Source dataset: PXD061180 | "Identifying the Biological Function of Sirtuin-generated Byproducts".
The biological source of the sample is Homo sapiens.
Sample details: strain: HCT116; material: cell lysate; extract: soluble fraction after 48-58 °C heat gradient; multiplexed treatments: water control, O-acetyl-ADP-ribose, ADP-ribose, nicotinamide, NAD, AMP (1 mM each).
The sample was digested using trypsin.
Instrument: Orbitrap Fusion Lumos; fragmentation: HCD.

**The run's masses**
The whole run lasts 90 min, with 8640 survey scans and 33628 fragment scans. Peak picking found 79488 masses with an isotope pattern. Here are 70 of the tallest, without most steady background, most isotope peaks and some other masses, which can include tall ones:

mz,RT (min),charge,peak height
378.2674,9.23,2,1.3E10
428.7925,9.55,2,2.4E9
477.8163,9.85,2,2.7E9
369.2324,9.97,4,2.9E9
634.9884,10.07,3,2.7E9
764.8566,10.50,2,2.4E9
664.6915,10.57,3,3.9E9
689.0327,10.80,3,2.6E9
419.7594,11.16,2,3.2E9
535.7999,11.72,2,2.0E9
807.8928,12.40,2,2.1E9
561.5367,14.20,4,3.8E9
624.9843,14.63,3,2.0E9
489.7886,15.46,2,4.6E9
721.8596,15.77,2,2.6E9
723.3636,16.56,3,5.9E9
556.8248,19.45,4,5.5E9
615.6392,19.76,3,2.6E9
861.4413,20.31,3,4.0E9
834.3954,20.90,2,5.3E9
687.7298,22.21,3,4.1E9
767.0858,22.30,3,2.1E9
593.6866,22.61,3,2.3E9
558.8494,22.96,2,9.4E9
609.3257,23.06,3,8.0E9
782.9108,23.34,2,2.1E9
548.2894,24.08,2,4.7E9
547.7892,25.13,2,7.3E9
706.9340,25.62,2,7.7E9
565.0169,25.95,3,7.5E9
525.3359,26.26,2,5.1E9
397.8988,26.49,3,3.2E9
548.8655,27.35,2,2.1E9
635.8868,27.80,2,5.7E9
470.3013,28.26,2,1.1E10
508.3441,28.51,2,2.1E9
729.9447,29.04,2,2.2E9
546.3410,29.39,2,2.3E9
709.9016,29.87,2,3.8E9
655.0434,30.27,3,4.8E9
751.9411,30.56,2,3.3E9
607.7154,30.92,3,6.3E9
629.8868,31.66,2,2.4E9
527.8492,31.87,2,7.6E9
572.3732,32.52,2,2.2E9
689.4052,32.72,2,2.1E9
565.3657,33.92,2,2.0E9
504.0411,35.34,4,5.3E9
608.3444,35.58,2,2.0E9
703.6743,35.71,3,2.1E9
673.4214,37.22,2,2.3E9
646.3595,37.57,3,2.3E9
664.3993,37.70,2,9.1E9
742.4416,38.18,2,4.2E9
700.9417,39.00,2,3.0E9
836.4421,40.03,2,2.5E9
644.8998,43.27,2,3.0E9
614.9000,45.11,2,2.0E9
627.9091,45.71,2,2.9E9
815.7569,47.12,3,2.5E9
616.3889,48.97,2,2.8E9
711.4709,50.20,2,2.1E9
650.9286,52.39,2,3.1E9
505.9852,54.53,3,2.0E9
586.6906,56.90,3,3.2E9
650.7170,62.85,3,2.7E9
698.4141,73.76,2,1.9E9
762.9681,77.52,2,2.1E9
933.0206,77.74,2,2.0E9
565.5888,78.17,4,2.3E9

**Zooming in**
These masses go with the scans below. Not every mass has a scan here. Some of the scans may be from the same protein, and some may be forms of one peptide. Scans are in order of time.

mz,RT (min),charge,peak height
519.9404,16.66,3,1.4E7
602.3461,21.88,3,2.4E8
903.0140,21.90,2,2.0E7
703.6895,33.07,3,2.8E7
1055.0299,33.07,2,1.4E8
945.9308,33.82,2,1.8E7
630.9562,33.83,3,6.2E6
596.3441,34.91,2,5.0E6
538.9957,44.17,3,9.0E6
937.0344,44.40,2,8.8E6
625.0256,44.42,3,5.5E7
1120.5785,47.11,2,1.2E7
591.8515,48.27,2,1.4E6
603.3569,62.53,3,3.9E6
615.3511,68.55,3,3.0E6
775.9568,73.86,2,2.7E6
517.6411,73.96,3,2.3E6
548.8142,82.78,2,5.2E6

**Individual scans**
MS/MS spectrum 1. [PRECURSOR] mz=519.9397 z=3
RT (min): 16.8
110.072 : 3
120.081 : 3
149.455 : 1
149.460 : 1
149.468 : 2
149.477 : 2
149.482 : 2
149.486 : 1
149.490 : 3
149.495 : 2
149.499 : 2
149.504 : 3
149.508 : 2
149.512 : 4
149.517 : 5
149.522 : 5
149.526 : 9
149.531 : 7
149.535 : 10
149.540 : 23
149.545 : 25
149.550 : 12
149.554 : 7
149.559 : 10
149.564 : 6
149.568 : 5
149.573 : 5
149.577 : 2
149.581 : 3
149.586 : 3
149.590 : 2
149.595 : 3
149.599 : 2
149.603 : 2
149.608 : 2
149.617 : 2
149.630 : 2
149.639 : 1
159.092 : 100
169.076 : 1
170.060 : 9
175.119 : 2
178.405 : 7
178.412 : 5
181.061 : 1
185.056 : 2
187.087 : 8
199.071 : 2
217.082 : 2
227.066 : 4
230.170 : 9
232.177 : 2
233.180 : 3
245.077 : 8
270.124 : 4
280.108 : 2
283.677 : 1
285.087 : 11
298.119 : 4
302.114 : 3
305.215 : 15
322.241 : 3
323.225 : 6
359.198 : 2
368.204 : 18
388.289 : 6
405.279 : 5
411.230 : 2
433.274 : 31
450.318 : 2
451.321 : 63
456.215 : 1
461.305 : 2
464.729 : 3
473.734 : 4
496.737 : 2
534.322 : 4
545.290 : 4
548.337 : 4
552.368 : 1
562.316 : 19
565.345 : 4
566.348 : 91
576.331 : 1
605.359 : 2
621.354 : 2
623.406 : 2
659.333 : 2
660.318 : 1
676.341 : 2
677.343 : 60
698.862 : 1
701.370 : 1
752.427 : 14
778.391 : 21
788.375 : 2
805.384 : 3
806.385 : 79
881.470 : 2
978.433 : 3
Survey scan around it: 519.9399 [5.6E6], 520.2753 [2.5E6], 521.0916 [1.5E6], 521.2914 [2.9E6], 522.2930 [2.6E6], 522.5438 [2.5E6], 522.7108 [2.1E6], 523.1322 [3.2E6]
Peptide: [TMTpro]-QEDEWDK[TMTpro] [99%]
Source protein: Prolyl 4-hydroxylase subunit alpha-1 (P4HA1, P13674)
Matched peaks:
* 159.092 = immonium W
* 566.348 = y2
* 806.385 = b4
* 451.321 = y1
* 677.343 = b3
* 433.274 = b1
* 778.391 = a4
* 562.316 = b2
* 368.204 = y3-NH3^2
* 305.215 = tag ion
* 752.427 = y3
* 245.077 = internal-ED
* 405.279 = a1
* 227.066 = internal-ED-H2O
* 545.290 = b2-NH3
* 534.322 = a2
* 548.337 = y2-H2O
* 302.114 = internal-WD
* 659.333 = b3-H2O
* 788.375 = b4-H2O
* 881.470 = y4
* 217.082 = internal-ED-CO
* 283.677 = y2^2
* 660.318 = b3-NH3

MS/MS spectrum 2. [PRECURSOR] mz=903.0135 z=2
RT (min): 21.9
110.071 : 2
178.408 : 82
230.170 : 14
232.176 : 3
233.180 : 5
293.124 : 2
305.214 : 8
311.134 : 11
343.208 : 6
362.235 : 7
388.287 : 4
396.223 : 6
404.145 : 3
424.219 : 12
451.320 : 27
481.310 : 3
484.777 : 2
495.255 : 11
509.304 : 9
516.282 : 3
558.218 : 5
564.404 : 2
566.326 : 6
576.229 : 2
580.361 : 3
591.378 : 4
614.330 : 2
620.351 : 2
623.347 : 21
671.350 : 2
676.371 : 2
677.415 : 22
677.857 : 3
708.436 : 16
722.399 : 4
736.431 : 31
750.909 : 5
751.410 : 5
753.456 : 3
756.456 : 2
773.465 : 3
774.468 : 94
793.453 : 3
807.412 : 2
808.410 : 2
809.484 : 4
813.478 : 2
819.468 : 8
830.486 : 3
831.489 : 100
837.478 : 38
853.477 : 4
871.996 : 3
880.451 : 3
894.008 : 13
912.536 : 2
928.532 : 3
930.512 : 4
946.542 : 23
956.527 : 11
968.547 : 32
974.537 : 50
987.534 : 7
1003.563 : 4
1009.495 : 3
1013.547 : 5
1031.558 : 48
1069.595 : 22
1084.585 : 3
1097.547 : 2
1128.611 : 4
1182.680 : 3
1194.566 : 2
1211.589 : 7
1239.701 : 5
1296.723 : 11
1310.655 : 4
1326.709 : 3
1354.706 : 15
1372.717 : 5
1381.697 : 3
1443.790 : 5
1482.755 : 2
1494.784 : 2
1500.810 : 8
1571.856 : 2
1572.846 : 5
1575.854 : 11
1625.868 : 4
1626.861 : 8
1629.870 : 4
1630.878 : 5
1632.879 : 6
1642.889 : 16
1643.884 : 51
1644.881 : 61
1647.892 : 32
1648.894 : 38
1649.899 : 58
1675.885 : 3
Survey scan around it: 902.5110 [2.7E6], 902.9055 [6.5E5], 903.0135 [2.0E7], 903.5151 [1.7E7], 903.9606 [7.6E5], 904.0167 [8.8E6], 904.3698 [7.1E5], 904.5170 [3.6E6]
Peptide: [TMTpro]-GFGGITHGPPEK[TMTpro] [99%]
Source protein: Very long-chain specific acyl-CoA dehydrogenase, mitochondrial (ACADVL, P49748)
Matched peaks:
* 831.489 = y5
* 774.468 = y4
* 974.537 = b7
* 1031.558 = b8
* 837.478 = b6
* 968.547 = y6
* 736.431 = b5
* 451.320 = y1
* 946.542 = a7
* 1069.595 = y7
* 677.415 = y3
* 623.347 = b4
* 708.436 = a5
* 1354.706 = b11
* 894.008 = p-H2O^2
* 1296.723 = y10
* 956.527 = b7-H2O
* 509.304 = b2
* 819.468 = b6-H2O
* 305.214 = tag ion
* 362.235 = b1
* 566.326 = b3
* 1443.790 = y11
* 1239.701 = y9
* 1013.547 = b8-H2O
* 1003.563 = a8
* 1128.611 = b9
* 722.399 = y11^2
* 809.484 = a6
* 481.310 = a2
* 677.857 = b11^2
* 1326.709 = a11
* 1182.680 = y8
* 516.282 = b8^2
* 580.361 = y2
* 620.351 = y9^2
* 484.777 = y6^2
* 813.478 = y5-H2O
* 110.071 = immonium H
* 756.456 = y4-H2O

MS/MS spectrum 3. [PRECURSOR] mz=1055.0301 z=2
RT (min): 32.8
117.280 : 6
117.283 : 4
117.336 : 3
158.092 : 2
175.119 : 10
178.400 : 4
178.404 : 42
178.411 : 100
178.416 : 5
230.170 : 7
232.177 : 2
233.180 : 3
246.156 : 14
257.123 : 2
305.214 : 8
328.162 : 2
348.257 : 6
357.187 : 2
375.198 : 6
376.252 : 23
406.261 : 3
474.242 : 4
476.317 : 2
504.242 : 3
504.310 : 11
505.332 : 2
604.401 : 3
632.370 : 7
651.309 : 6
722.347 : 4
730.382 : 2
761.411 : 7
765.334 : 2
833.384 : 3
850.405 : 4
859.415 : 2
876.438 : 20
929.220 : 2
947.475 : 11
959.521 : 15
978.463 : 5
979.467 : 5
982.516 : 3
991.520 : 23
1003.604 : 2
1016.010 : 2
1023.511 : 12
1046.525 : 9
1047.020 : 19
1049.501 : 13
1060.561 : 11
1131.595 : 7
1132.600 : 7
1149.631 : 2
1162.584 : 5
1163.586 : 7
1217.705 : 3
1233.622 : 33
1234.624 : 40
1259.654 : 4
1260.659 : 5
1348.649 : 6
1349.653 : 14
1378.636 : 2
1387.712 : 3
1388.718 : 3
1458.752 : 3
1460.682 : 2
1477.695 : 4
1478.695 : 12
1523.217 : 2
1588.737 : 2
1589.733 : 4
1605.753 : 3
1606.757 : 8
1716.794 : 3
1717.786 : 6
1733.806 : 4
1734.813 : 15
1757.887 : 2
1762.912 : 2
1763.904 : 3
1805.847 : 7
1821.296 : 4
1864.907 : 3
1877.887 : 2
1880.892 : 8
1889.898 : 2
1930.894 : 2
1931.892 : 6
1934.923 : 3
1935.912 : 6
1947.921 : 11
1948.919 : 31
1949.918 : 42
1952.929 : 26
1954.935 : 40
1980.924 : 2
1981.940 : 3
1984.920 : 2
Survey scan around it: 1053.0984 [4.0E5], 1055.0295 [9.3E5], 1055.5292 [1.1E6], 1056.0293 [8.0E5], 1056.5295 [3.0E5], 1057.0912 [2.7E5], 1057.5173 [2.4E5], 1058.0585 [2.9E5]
Peptide: [TMTpro]-AQQEDALAQQAFEEAR [99%]
Source protein: Isoform 2 of Core-binding factor subunit beta (CBFB, Q13951-2) (or a close relative)
Matched peaks:
* 1234.624 = y11 M+1
* 1233.622 = y11
* 376.252 = b1
* 876.438 = b5
* 1047.020 = p-NH3^2 M+1
* 246.156 = y2
* 1049.501 = y9
* 1060.561 = b7
* 504.310 = b2
* 947.475 = b6
* 175.119 = y1
* 1046.525 = p-NH3^2
* 305.214 = tag ion
* 761.411 = b4
* 632.370 = b3
* 1132.600 = b8 M+1
* 1131.595 = b8
* 348.257 = a1
* 1348.649 = y12
* 1717.786 = y15-NH3 M+1
* 375.198 = y3
* 651.309 = y5
* 1260.659 = b9 M+1
* 979.467 = y8 M+1
* 978.463 = y8
* 1162.584 = y10
* 850.405 = y7
* 722.347 = y6
* 1477.695 = y13
* 1733.806 = y15
* 1259.654 = b9
* 1589.733 = y14-NH3 M+1
* 1388.718 = b10 M+1
* 1605.753 = y14
* 504.242 = y4
* 1387.712 = b10
* 1716.794 = y15-NH3
* 833.384 = y7-NH3
* 1458.752 = b11
* 1588.737 = y14-NH3
* 357.187 = y3-H2O
* 476.317 = a2
* 859.415 = b5-NH3
* 158.092 = y1-NH3
* 328.162 = internal-AQQ

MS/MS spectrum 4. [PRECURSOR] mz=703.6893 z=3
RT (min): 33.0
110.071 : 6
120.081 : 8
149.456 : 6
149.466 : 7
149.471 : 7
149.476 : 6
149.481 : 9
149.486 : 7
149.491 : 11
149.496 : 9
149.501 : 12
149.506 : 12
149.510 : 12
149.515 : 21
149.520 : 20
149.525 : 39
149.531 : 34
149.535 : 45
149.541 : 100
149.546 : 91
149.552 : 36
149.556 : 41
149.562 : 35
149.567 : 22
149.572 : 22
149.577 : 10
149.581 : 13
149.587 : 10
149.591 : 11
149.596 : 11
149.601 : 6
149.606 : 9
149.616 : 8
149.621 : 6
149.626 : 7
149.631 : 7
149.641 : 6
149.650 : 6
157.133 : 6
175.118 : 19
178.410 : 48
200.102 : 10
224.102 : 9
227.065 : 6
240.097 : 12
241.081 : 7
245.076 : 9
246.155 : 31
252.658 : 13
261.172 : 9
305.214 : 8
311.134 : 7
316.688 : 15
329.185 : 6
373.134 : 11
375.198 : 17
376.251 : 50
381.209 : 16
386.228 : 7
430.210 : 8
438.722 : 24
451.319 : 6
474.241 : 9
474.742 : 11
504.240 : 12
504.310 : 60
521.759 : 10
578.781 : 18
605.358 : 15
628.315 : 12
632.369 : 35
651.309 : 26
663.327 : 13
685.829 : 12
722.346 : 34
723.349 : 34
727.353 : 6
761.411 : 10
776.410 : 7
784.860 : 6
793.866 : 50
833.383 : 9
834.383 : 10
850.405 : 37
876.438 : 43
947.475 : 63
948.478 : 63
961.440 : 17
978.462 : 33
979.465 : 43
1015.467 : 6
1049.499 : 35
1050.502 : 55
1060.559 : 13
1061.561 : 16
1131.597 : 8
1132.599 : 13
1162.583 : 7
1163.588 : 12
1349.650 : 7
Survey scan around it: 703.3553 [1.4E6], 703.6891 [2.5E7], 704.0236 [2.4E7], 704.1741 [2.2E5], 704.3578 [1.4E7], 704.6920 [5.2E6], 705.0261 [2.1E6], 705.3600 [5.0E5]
Same neutral mass as scan 3, in a different charge state and at about the same time. Recurring here: that scan's y3, y4, y5, y6, y7, y8, y9 and y10.
Peptide: [TMTpro]-AQQEDALAQQAFEEAR [99%]
Source protein: Isoform 2 of Core-binding factor subunit beta (CBFB, Q13951-2) (or a close relative)
Matched peaks:
* 948.478 = b6 M+1
* 947.475 = b6
* 504.310 = b2
* 376.251 = b1
* 876.438 = b5
* 850.405 = y7
* 632.369 = b3
* 1049.499 = y9
* 722.346 = y6
* 978.462 = y8
* 246.155 = y2
* 651.309 = y5
* 175.118 = y1
* 375.198 = y3
* 961.440 = y8-NH3
* 1061.561 = b7 M+1
* 1060.559 = b7
* 504.240 = y4
* 373.134 = internal-QED
* 761.411 = b4
* 833.383 = y7-NH3
* 120.081 = immonium F
* 305.214 = tag ion
* 1131.597 = b8
* 1162.583 = y10

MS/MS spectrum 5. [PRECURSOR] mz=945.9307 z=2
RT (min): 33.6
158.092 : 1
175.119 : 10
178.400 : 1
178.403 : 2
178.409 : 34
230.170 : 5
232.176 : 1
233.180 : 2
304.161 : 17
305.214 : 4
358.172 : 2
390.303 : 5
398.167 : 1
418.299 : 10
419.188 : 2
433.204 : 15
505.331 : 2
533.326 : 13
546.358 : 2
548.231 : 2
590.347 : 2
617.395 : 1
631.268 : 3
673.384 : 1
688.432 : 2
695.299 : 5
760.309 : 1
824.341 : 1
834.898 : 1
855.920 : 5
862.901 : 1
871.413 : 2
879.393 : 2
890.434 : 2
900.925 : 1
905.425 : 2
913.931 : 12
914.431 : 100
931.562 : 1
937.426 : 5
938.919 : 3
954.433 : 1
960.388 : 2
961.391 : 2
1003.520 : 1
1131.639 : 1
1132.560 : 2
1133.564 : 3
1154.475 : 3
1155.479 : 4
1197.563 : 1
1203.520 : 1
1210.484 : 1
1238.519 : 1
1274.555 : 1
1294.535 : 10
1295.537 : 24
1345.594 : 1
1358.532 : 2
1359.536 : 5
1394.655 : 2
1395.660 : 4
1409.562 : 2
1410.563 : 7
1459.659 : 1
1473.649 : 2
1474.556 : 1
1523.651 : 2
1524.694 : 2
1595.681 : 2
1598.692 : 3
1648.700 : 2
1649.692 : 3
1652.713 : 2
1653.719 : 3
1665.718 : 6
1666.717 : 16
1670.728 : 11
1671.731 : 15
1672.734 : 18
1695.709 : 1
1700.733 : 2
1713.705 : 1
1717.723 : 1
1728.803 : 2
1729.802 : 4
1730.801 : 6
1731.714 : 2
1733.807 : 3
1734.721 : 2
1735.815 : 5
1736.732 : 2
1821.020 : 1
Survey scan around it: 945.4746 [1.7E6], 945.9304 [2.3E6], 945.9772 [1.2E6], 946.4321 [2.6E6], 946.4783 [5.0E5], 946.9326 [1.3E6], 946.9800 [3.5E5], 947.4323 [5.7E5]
Peptide: [TMTpro]-LDGM[Oxidation]GC[Carbamidomethyl]LEFDEER [99%]
Source protein: Isoform 2 of Core-binding factor subunit beta (CBFB, Q13951-2) (or a close relative)
Matched peaks:
* 304.161 = y2
* 433.204 = y3
* 533.326 = b2
* 913.931 = p-CH4SO^2
* 175.119 = y1
* 418.299 = b1
* 1294.535 = y11-CH4SO
* 390.303 = a1
* 937.426 = y7
* 695.299 = y5
* 1155.479 = y9 M+1
* 305.214 = tag ion
* 1154.475 = y9
* 1133.564 = b8-CH4SO M+1
* 1409.562 = y12-CH4SO
* 505.331 = a2
* 1132.560 = b8-CH4SO
* 1394.655 = b10-CH4SO
* 1358.532 = y11
* 890.434 = b6-CH4SO
* 590.347 = b3
* 548.231 = y4
* 158.092 = y1-NH3
* 824.341 = y6
* 1003.520 = b7-CH4SO
* 673.384 = b4-CH4SO
* 954.433 = b6

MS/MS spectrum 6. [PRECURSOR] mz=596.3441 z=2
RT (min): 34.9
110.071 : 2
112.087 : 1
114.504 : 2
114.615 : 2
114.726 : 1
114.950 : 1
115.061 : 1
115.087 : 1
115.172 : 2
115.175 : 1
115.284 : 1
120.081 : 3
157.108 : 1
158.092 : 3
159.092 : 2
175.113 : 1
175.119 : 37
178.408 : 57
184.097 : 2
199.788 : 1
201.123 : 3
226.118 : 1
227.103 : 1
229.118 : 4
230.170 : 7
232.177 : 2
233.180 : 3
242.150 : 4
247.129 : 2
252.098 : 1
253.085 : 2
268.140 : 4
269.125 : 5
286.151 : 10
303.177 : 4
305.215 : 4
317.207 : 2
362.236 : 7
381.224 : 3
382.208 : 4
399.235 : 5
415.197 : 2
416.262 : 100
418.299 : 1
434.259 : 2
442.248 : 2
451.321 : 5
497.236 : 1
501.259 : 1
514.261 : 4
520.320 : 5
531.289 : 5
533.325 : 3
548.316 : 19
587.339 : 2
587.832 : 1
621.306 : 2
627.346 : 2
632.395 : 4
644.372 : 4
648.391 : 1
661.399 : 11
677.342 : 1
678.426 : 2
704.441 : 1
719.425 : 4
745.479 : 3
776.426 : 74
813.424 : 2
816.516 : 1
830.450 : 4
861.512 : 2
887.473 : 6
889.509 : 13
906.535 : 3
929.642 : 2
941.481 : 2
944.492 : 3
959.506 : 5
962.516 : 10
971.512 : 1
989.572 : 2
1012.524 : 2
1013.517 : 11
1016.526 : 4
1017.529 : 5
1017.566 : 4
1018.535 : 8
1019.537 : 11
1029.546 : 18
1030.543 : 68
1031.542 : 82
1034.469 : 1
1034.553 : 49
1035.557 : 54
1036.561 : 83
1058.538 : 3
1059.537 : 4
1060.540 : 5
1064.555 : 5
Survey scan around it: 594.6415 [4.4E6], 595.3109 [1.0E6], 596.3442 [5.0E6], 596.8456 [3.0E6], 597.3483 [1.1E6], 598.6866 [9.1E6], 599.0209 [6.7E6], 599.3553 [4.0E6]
Peptide: [TMTpro]-GWIDLQR [99%]
Source protein: Isoform 2 of Core-binding factor subunit beta (CBFB, Q13951-2) (or a close relative)
Matched peaks:
* 416.262 = y3
* 776.426 = b4
* 175.119 = y1
* 548.316 = b2
* 889.509 = b5
* 661.399 = b3
* 286.151 = y2-NH3
* 362.236 = b1
* 399.235 = y3-NH3
* 531.289 = y4
* 520.320 = a2
* 830.450 = y6
* 514.261 = y4-NH3
* 305.215 = tag ion
* 644.372 = y5
* 1017.566 = b6
* 303.177 = y2
* 158.092 = y1-NH3
* 159.092 = immonium W
* 587.339 = p-H2O^2
* 861.512 = a5
* 627.346 = y5-NH3
* 989.572 = a6
* 813.424 = y6-NH3
* 415.197 = internal-WID
* 157.108 = y1-H2O
* 587.832 = p-NH3^2
* 112.087 = immonium R-NH3

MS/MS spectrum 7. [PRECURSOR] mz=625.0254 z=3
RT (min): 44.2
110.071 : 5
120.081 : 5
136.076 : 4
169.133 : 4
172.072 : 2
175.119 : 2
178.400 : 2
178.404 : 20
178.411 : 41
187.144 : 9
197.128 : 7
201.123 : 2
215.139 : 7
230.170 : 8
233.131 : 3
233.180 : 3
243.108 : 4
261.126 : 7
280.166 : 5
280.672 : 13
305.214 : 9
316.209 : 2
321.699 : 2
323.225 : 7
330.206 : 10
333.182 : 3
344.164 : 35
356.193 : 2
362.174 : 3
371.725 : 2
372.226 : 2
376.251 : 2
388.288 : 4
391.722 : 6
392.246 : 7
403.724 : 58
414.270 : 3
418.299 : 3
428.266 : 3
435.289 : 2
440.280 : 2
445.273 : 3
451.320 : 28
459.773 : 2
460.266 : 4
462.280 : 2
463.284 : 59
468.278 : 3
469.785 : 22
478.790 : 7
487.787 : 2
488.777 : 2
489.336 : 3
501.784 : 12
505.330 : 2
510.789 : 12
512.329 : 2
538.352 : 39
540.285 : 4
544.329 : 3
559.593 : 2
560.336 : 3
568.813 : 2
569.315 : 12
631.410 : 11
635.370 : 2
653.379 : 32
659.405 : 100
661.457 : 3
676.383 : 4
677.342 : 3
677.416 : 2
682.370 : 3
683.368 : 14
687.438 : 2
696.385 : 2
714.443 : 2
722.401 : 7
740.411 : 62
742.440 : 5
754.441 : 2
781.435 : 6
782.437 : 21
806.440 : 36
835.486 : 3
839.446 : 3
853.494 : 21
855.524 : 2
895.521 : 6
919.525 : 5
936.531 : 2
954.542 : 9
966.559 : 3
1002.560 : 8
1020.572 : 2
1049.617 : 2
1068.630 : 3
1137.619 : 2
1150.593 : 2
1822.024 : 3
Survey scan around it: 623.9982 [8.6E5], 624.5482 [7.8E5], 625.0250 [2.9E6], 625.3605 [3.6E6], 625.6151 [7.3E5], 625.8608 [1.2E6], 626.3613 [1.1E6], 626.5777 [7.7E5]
Peptide: [TMTpro]-SAPVM[Oxidation]LTLSDSK[TMTpro] [99%]
Source protein: Retinoblastoma-binding protein 5 (RBBP5, Q15291)
Matched peaks:
* 659.405 = b4
* 740.411 = y4
* 463.284 = b2
* 538.352 = y2
* 806.440 = b5
* 344.164 = internal-PVM[Oxidation]
* 653.379 = y3
* 451.320 = y1
* 853.494 = y5
* 631.410 = a4
* 954.542 = y6
* 187.144 = internal-LT-CO
* 305.214 = tag ion
* 1002.560 = b7-H2O
* 261.126 = internal-M[Oxidation]L
* 722.401 = y4-H2O
* 197.128 = internal-PV
* 392.246 = b1
* 215.139 = internal-LT
* 742.440 = b5-CH4SO
* 919.525 = b6
* 169.133 = internal-PV-CO
* 233.131 = internal-M[Oxidation]L-CO
* 445.273 = b2-H2O
* 560.336 = b3
* 362.174 = internal-M[Oxidation]LT
* 835.486 = y5-H2O
* 635.370 = y3-H2O
* 201.123 = internal-LS
* 1020.572 = b7
* 936.531 = y6-H2O
* 1049.617 = y7-H2O
* 855.524 = b6-CH4SO
* 435.289 = a2

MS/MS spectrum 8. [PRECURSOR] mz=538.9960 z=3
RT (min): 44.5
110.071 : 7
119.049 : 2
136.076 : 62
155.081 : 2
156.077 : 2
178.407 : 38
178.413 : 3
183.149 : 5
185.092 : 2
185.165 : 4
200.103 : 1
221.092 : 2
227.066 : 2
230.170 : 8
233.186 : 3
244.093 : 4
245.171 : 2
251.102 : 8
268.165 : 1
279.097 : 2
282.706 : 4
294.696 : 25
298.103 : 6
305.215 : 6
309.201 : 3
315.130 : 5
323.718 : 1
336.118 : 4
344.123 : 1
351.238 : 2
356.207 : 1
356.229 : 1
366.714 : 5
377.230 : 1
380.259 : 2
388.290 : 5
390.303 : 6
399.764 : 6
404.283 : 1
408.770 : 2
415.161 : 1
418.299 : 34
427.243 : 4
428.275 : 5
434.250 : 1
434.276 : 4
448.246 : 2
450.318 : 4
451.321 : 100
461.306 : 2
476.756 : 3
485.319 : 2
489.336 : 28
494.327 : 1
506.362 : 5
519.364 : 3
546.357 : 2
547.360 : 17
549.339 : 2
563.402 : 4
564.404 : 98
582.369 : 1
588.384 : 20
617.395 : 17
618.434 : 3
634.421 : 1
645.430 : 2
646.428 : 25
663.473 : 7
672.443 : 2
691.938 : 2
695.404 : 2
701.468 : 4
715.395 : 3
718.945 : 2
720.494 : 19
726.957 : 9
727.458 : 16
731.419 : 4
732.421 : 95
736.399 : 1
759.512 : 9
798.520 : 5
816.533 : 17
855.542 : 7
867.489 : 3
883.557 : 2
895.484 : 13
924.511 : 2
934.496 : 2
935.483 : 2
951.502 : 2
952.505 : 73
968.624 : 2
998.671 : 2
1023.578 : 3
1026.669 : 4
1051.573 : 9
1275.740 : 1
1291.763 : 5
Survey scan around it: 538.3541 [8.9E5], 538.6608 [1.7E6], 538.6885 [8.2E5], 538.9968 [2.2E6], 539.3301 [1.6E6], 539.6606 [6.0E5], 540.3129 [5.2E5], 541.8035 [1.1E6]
Peptide: [TMTpro]-IAQDYGVLK[TMTpro] [99%]
Source protein: Peroxiredoxin-1 (PRDX1, Q06830)
Matched peaks:
* 451.321 = y1
* 564.404 = y2
* 732.421 = b4
* 952.505 = b6
* 136.076 = immonium Y
* 418.299 = b1
* 489.336 = b2
* 720.494 = y4
* 617.395 = b3
* 895.484 = b5
* 1051.573 = b7
* 251.102 = internal-DY-CO
* 663.473 = y3
* 305.215 = tag ion
* 390.303 = a1
* 315.130 = internal-AQD
* 282.706 = y2^2
* 336.118 = internal-DYG
* 244.093 = internal-QD
* 867.489 = a5
* 715.395 = b4-NH3
* 1023.578 = a7
* 221.092 = internal-YG
* 934.496 = b6-H2O
* 935.483 = b6-NH3
* 279.097 = internal-DY
* 883.557 = y5
* 924.511 = a6
* 200.103 = internal-AQ

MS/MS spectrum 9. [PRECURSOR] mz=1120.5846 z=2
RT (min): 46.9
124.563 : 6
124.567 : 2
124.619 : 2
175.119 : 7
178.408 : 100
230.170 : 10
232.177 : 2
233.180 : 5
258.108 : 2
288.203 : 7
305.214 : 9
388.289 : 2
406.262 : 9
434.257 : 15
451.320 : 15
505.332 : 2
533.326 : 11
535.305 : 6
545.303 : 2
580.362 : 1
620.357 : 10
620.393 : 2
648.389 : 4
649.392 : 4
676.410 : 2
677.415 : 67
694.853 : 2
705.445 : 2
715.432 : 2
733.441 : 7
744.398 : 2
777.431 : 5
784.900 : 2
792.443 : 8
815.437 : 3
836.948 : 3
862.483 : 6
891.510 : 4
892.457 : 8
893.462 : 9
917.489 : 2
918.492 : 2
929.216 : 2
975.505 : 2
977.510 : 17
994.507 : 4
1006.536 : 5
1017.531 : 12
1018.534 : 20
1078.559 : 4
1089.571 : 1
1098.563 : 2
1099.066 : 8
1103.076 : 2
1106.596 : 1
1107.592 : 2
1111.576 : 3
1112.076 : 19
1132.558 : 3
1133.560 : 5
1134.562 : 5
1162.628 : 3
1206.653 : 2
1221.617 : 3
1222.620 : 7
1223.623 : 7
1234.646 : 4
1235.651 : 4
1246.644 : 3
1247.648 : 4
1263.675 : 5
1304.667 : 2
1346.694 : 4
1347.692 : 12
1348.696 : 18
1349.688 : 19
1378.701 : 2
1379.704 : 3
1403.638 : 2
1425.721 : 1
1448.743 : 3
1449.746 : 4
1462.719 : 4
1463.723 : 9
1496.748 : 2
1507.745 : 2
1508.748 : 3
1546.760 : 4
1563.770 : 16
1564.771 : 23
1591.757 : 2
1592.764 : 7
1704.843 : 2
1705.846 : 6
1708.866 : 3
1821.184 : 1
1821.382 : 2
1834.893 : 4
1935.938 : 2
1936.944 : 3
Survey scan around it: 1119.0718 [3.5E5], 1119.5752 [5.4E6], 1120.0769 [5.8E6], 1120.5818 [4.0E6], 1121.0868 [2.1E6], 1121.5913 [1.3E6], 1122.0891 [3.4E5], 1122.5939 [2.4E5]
Peptide: [TMTpro]-EVSIEDTGVDVDPEK[TMTpro] [90%]
Source protein: Cytoskeleton-associated protein 2 (CKAP2, Q8WWK9)
Matched peaks:
* 677.415 = y3
* 1564.771 = b12 M+1
* 1112.076 = p-NH3^2
* 977.510 = b6
* 1563.770 = b12
* 451.320 = y1
* 434.257 = b1
* 533.326 = b2
* 620.357 = b3
* 406.262 = a1
* 305.214 = tag ion
* 792.443 = y4
* 733.441 = b4
* 862.483 = b5
* 1263.675 = y9
* 1006.536 = y6
* 1449.746 = b11 M+1
* 1235.651 = b9 M+1
* 891.510 = y5
* 1078.559 = b7
* 1247.648 = y9-NH3 M+1
* 1234.646 = b9
* 1448.743 = b11
* 1162.628 = y8
* 1246.644 = y9-NH3
* 715.432 = b4-H2O
* 505.332 = a2
* 705.445 = a4
* 1206.653 = a9
* 1507.745 = y11
* 1378.701 = y10
* 580.362 = y2

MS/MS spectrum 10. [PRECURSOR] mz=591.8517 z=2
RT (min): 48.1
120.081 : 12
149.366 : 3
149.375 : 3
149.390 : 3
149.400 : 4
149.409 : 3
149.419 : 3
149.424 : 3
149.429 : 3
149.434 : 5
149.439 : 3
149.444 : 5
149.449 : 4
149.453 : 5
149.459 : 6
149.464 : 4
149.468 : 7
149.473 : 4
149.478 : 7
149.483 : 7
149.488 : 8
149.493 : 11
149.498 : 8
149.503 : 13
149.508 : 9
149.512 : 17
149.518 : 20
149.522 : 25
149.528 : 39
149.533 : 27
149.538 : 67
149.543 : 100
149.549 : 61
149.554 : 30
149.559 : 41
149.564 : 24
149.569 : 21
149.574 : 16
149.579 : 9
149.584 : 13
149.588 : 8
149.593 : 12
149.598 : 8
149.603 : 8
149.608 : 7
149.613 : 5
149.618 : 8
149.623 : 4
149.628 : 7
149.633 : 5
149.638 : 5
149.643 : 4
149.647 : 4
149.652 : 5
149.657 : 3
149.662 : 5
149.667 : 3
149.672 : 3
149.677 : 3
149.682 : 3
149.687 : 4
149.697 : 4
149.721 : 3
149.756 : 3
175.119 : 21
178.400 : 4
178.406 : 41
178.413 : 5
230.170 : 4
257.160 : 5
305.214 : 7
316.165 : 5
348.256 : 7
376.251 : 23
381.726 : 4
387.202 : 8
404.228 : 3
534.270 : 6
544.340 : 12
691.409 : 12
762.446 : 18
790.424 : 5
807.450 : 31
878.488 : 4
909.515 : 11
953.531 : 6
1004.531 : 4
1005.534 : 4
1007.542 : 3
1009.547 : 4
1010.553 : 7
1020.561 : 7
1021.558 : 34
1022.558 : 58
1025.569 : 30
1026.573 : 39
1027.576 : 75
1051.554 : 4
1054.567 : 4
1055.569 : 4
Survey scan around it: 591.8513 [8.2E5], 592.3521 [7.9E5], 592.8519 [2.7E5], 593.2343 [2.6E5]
Peptide: [TMTpro]-APAFAFVR [90%]
Source protein: Up-regulator of cell proliferation (URGCP, Q8TCY9)
Matched peaks:
* 807.450 = y7
* 376.251 = b1
* 175.119 = y1
* 762.446 = b5
* 691.409 = b4
* 120.081 = immonium F
* 544.340 = b3
* 909.515 = b6
* 348.256 = a1
* 305.214 = tag ion
* 790.424 = y7-NH3
* 257.160 = y2-NH3
* 404.228 = y7^2

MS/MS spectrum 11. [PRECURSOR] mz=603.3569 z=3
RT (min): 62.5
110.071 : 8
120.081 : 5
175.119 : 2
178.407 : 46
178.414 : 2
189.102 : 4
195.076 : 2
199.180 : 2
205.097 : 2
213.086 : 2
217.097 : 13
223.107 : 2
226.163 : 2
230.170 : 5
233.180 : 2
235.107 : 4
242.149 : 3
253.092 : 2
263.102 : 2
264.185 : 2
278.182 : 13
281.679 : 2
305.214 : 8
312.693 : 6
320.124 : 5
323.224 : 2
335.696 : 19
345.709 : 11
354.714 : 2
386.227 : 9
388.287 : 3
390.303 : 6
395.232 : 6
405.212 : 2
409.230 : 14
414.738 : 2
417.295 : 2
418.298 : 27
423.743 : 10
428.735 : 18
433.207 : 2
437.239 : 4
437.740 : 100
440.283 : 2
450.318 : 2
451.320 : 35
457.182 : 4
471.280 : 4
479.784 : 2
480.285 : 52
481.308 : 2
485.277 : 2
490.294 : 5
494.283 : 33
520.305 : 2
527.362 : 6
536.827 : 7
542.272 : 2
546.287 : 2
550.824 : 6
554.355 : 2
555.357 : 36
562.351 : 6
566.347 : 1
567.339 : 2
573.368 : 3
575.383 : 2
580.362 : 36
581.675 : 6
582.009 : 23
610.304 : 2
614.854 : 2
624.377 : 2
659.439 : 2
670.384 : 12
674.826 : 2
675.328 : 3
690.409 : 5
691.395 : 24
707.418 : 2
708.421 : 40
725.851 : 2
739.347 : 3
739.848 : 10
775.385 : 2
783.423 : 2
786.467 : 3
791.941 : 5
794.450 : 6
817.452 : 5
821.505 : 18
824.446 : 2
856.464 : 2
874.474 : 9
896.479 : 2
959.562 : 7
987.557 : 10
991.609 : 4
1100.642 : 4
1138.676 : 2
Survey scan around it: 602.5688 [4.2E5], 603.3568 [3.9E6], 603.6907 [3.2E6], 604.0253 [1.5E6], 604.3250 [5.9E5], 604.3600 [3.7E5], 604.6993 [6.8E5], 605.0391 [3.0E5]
Peptide: [TMTpro]-IHN[Deamidated]FGLIQEK[TMTpro] [99%]
Source protein: Very long-chain specific acyl-CoA dehydrogenase, mitochondrial (ACADVL, P49748)
Matched peaks:
* 437.740 = b5^2
* 708.421 = y3
* 580.362 = y2
* 555.357 = b2
* 451.320 = y1
* 494.283 = b6^2
* 418.298 = b1
* 691.395 = y3-NH3
* 335.696 = b3^2
* 428.735 = b5-H2O^2
* 821.505 = y4
* 409.230 = b4^2
* 278.182 = b2^2
* 670.384 = b3
* 345.709 = y3-H2O^2
* 987.557 = b6
* 874.474 = b5
* 110.071 = immonium H
* 305.214 = tag ion
* 959.562 = a6
* 527.362 = a2
* 390.303 = a1
* 562.351 = y2-H2O
* 550.824 = b7^2
* 690.409 = y3-H2O
* 120.081 = immonium F
* 320.124 = internal-N[Deamidated]FG
* 817.452 = b4
* 991.609 = y6
* 235.107 = internal-N[Deamidated]F-CO
* 1100.642 = b7
* 457.182 = internal-HN[Deamidated]FG
* 242.149 = internal-IQ
* 614.854 = b8^2
* 281.679 = y2-H2O^2
* 354.714 = y3^2
* 1138.676 = y7
* 856.464 = b5-H2O
* 263.102 = internal-N[Deamidated]F
* 433.207 = internal-N[Deamidated]FGL
* 485.277 = b6-H2O^2
* 205.097 = internal-FG
* 226.163 = y1^2
* 253.092 = internal-HN[Deamidated]

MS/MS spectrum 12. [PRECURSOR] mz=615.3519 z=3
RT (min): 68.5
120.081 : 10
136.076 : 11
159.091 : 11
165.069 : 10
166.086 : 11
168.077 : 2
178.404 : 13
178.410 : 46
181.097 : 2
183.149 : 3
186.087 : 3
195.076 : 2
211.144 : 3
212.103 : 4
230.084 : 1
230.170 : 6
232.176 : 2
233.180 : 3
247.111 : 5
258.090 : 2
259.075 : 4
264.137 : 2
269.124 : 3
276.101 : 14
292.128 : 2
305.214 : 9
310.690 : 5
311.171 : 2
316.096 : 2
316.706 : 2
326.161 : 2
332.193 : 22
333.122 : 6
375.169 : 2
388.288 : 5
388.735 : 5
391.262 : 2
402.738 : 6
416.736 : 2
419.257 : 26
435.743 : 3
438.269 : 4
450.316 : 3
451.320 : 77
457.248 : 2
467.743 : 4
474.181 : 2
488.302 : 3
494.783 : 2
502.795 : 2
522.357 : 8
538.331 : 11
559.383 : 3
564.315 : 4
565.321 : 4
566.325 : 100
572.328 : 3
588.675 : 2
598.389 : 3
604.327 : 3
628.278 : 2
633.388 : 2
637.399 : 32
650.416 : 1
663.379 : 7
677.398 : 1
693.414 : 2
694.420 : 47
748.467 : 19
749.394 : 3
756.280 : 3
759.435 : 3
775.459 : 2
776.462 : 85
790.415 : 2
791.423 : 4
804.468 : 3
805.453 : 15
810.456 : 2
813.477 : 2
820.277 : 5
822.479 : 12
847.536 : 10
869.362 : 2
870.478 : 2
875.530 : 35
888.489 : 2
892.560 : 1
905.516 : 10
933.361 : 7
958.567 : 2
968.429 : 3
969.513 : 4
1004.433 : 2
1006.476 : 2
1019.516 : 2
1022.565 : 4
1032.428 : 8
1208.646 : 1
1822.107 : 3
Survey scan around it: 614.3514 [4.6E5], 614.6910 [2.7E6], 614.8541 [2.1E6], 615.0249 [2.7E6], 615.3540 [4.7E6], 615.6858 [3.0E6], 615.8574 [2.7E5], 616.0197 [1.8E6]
Peptide: [TMTpro]-NFPLVM[Oxidation]QGWK[TMTpro] [99%]
Source protein: Aldehyde dehydrogenase X, mitochondrial (ALDH1B1, P30837)
Matched peaks:
* 566.325 = b2
* 776.462 = b4
* 451.320 = y1
* 694.420 = y3
* 875.530 = b5
* 637.399 = y2
* 419.257 = b1
* 748.467 = a4
* 805.453 = y4-NH3
* 276.101 = internal-M[Oxidation]Q
* 822.479 = y4
* 159.091 = immonium W
* 538.331 = a2
* 847.536 = a5
* 905.516 = y5-CH4SO
* 120.081 = immonium F
* 305.214 = tag ion
* 663.379 = b3
* 333.122 = internal-M[Oxidation]QG
* 247.111 = internal-VM[Oxidation]
* 310.690 = y2-NH3^2
* 1022.565 = b6
* 969.513 = y5
* 804.468 = y4-H2O
* 759.435 = b4-NH3
* 186.087 = internal-QG
* 211.144 = internal-PL
* 183.149 = internal-PL-CO
* 958.567 = b6-CH4SO
* 457.248 = internal-PLVM[Oxidation]
* 375.169 = internal-VM[Oxidation]Q
* 391.262 = a1
* 677.398 = y3-NH3

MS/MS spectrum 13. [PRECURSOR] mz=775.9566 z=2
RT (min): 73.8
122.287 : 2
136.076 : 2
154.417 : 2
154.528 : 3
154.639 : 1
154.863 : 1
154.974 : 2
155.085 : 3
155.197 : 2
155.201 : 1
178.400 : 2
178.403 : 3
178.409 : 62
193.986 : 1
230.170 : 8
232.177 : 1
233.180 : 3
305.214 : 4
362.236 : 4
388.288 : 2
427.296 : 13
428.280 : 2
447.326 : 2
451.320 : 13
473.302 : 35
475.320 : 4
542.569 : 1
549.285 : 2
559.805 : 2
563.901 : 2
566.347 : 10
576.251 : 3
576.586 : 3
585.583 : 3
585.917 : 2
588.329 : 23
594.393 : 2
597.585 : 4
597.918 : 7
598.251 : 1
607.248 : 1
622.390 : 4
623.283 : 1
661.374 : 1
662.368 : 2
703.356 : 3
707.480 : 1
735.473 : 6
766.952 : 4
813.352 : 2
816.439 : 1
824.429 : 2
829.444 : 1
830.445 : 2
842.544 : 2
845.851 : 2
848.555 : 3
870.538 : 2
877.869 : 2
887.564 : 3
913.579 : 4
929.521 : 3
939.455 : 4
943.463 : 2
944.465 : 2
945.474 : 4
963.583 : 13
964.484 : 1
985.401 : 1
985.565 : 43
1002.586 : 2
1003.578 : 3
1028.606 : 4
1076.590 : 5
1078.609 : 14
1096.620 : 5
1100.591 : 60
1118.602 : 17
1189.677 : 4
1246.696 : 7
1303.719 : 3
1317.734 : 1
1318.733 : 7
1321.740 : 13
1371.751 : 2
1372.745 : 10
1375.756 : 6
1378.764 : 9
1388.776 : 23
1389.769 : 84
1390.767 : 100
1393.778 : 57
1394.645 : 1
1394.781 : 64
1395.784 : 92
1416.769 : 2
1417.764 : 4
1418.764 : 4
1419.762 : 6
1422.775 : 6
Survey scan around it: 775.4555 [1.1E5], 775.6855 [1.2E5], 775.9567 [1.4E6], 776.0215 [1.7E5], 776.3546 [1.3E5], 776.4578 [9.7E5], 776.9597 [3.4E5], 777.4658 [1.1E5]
Peptide: [TMTpro]-GLFIIDDK[TMTpro] + a sodium ion in place of a proton (+21.982 Da) (site open) [90%]
Source protein: Peroxiredoxin-1 (PRDX1, Q06830) (or a close relative)
Matched peaks:
* 1100.591 = b7
* 588.329 = y2
* 451.320 = y1
* 963.583 = b6
* 735.473 = b4
* 1076.590 = y6
* 305.214 = tag ion
* 622.390 = b3
* 766.952 = p-H2O^2
* 362.236 = b1
* 475.320 = b2
* 1189.677 = y7
* 929.521 = y5
* 703.356 = y3
* 848.555 = b5
* 447.326 = a2
* 594.393 = a3
* 816.439 = y4
* 707.480 = a4

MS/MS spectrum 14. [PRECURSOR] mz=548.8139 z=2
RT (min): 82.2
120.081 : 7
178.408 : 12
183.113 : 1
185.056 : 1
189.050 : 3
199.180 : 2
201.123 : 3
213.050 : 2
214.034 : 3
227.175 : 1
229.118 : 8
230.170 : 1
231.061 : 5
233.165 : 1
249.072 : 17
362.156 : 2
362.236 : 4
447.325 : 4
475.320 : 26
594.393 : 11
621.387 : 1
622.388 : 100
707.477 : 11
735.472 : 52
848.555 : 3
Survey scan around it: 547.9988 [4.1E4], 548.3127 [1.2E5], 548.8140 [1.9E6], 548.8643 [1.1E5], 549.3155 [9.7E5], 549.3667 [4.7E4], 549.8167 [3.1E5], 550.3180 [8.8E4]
Against scan 13, this peptide measures about 454.29 Da lighter. Shared peaks include that scan's b1, b2, b3, b4 and b5. Shifted by that mass: scan 13's y3 to 249.072 (y2 here), y4 to 362.156 (y3 here).
Peptide: [TMTpro]-GLFIIDD [98%]
Source protein: Peroxiredoxin-1 (PRDX1, Q06830) (or a close relative)
Matched peaks:
* 622.388 = b3
* 735.472 = b4
* 475.320 = b2
* 249.072 = y2
* 707.477 = a4
* 594.393 = a3
* 229.118 = internal-ID
* 120.081 = immonium F
* 231.061 = y2-H2O
* 362.236 = b1
* 447.325 = a2
* 201.123 = internal-ID-CO
* 848.555 = b5
* 199.180 = internal-II-CO
* 362.156 = y3
* 227.175 = internal-II

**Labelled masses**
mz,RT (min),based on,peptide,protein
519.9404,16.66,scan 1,[TMTpro]-QEDEWDK[TMTpro],P4HA1
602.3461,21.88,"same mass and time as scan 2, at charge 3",[TMTpro]-GFGGITHGPPEK[TMTpro],ACADVL
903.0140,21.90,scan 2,[TMTpro]-GFGGITHGPPEK[TMTpro],ACADVL
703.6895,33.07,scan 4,[TMTpro]-AQQEDALAQQAFEEAR,CBFB (or a close relative)
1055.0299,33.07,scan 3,[TMTpro]-AQQEDALAQQAFEEAR,CBFB (or a close relative)
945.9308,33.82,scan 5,[TMTpro]-LDGM[Oxidation]GC[Carbamidomethyl]LEFDEER,CBFB (or a close relative)
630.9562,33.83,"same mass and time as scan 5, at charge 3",[TMTpro]-LDGM[Oxidation]GC[Carbamidomethyl]LEFDEER,CBFB (or a close relative)
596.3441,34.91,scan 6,[TMTpro]-GWIDLQR,CBFB (or a close relative)
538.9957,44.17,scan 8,[TMTpro]-IAQDYGVLK[TMTpro],PRDX1
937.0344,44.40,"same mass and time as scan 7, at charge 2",[TMTpro]-SAPVM[Oxidation]LTLSDSK[TMTpro],RBBP5
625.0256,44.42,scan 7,[TMTpro]-SAPVM[Oxidation]LTLSDSK[TMTpro],RBBP5
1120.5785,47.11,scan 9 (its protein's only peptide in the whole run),[TMTpro]-EVSIEDTGVDVDPEK[TMTpro],CKAP2 (rests on one peptide)
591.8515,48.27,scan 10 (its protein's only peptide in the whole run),[TMTpro]-APAFAFVR,URGCP (rests on one peptide)
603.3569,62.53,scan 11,[TMTpro]-IHN[Deamidated]FGLIQEK[TMTpro],ACADVL
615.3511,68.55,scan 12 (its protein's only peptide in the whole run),[TMTpro]-NFPLVM[Oxidation]QGWK[TMTpro],ALDH1B1 (rests on one peptide)
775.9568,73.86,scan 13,"[TMTpro]-GLFIIDDK[TMTpro] plus a sodium ion in place of a proton (+21.982 Da), site not determined",PRDX1 (or a close relative)
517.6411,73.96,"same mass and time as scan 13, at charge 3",[TMTpro]-GLFIIDDK[TMTpro] with a sodium ion in place of a proton (+21.982 Da); the site is not settled,PRDX1 (or a close relative)
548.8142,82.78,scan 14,[TMTpro]-GLFIIDD,PRDX1 (or a close relative)

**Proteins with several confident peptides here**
- Scans 2 and 11: 2 peptides of Very long-chain specific acyl-CoA dehydrogenase, mitochondrial (ACADVL, P49748). These scans cover residues 287-298 and 373-382 of its 655 residues.
- Scans 3, 4, 5 and 6: 3 peptides of Isoform 2 of Core-binding factor subunit beta (CBFB, Q13951-2). These scans cover residues 112-147 of its 187 residues. Each could also come from a close relative.
- Scans 8, 13 and 14: 3 peptides of Peroxiredoxin-1 (PRDX1, Q06830). These scans cover residues 112-120 and 129-136 of its 199 residues. 2 of the peptides could also come from a close relative.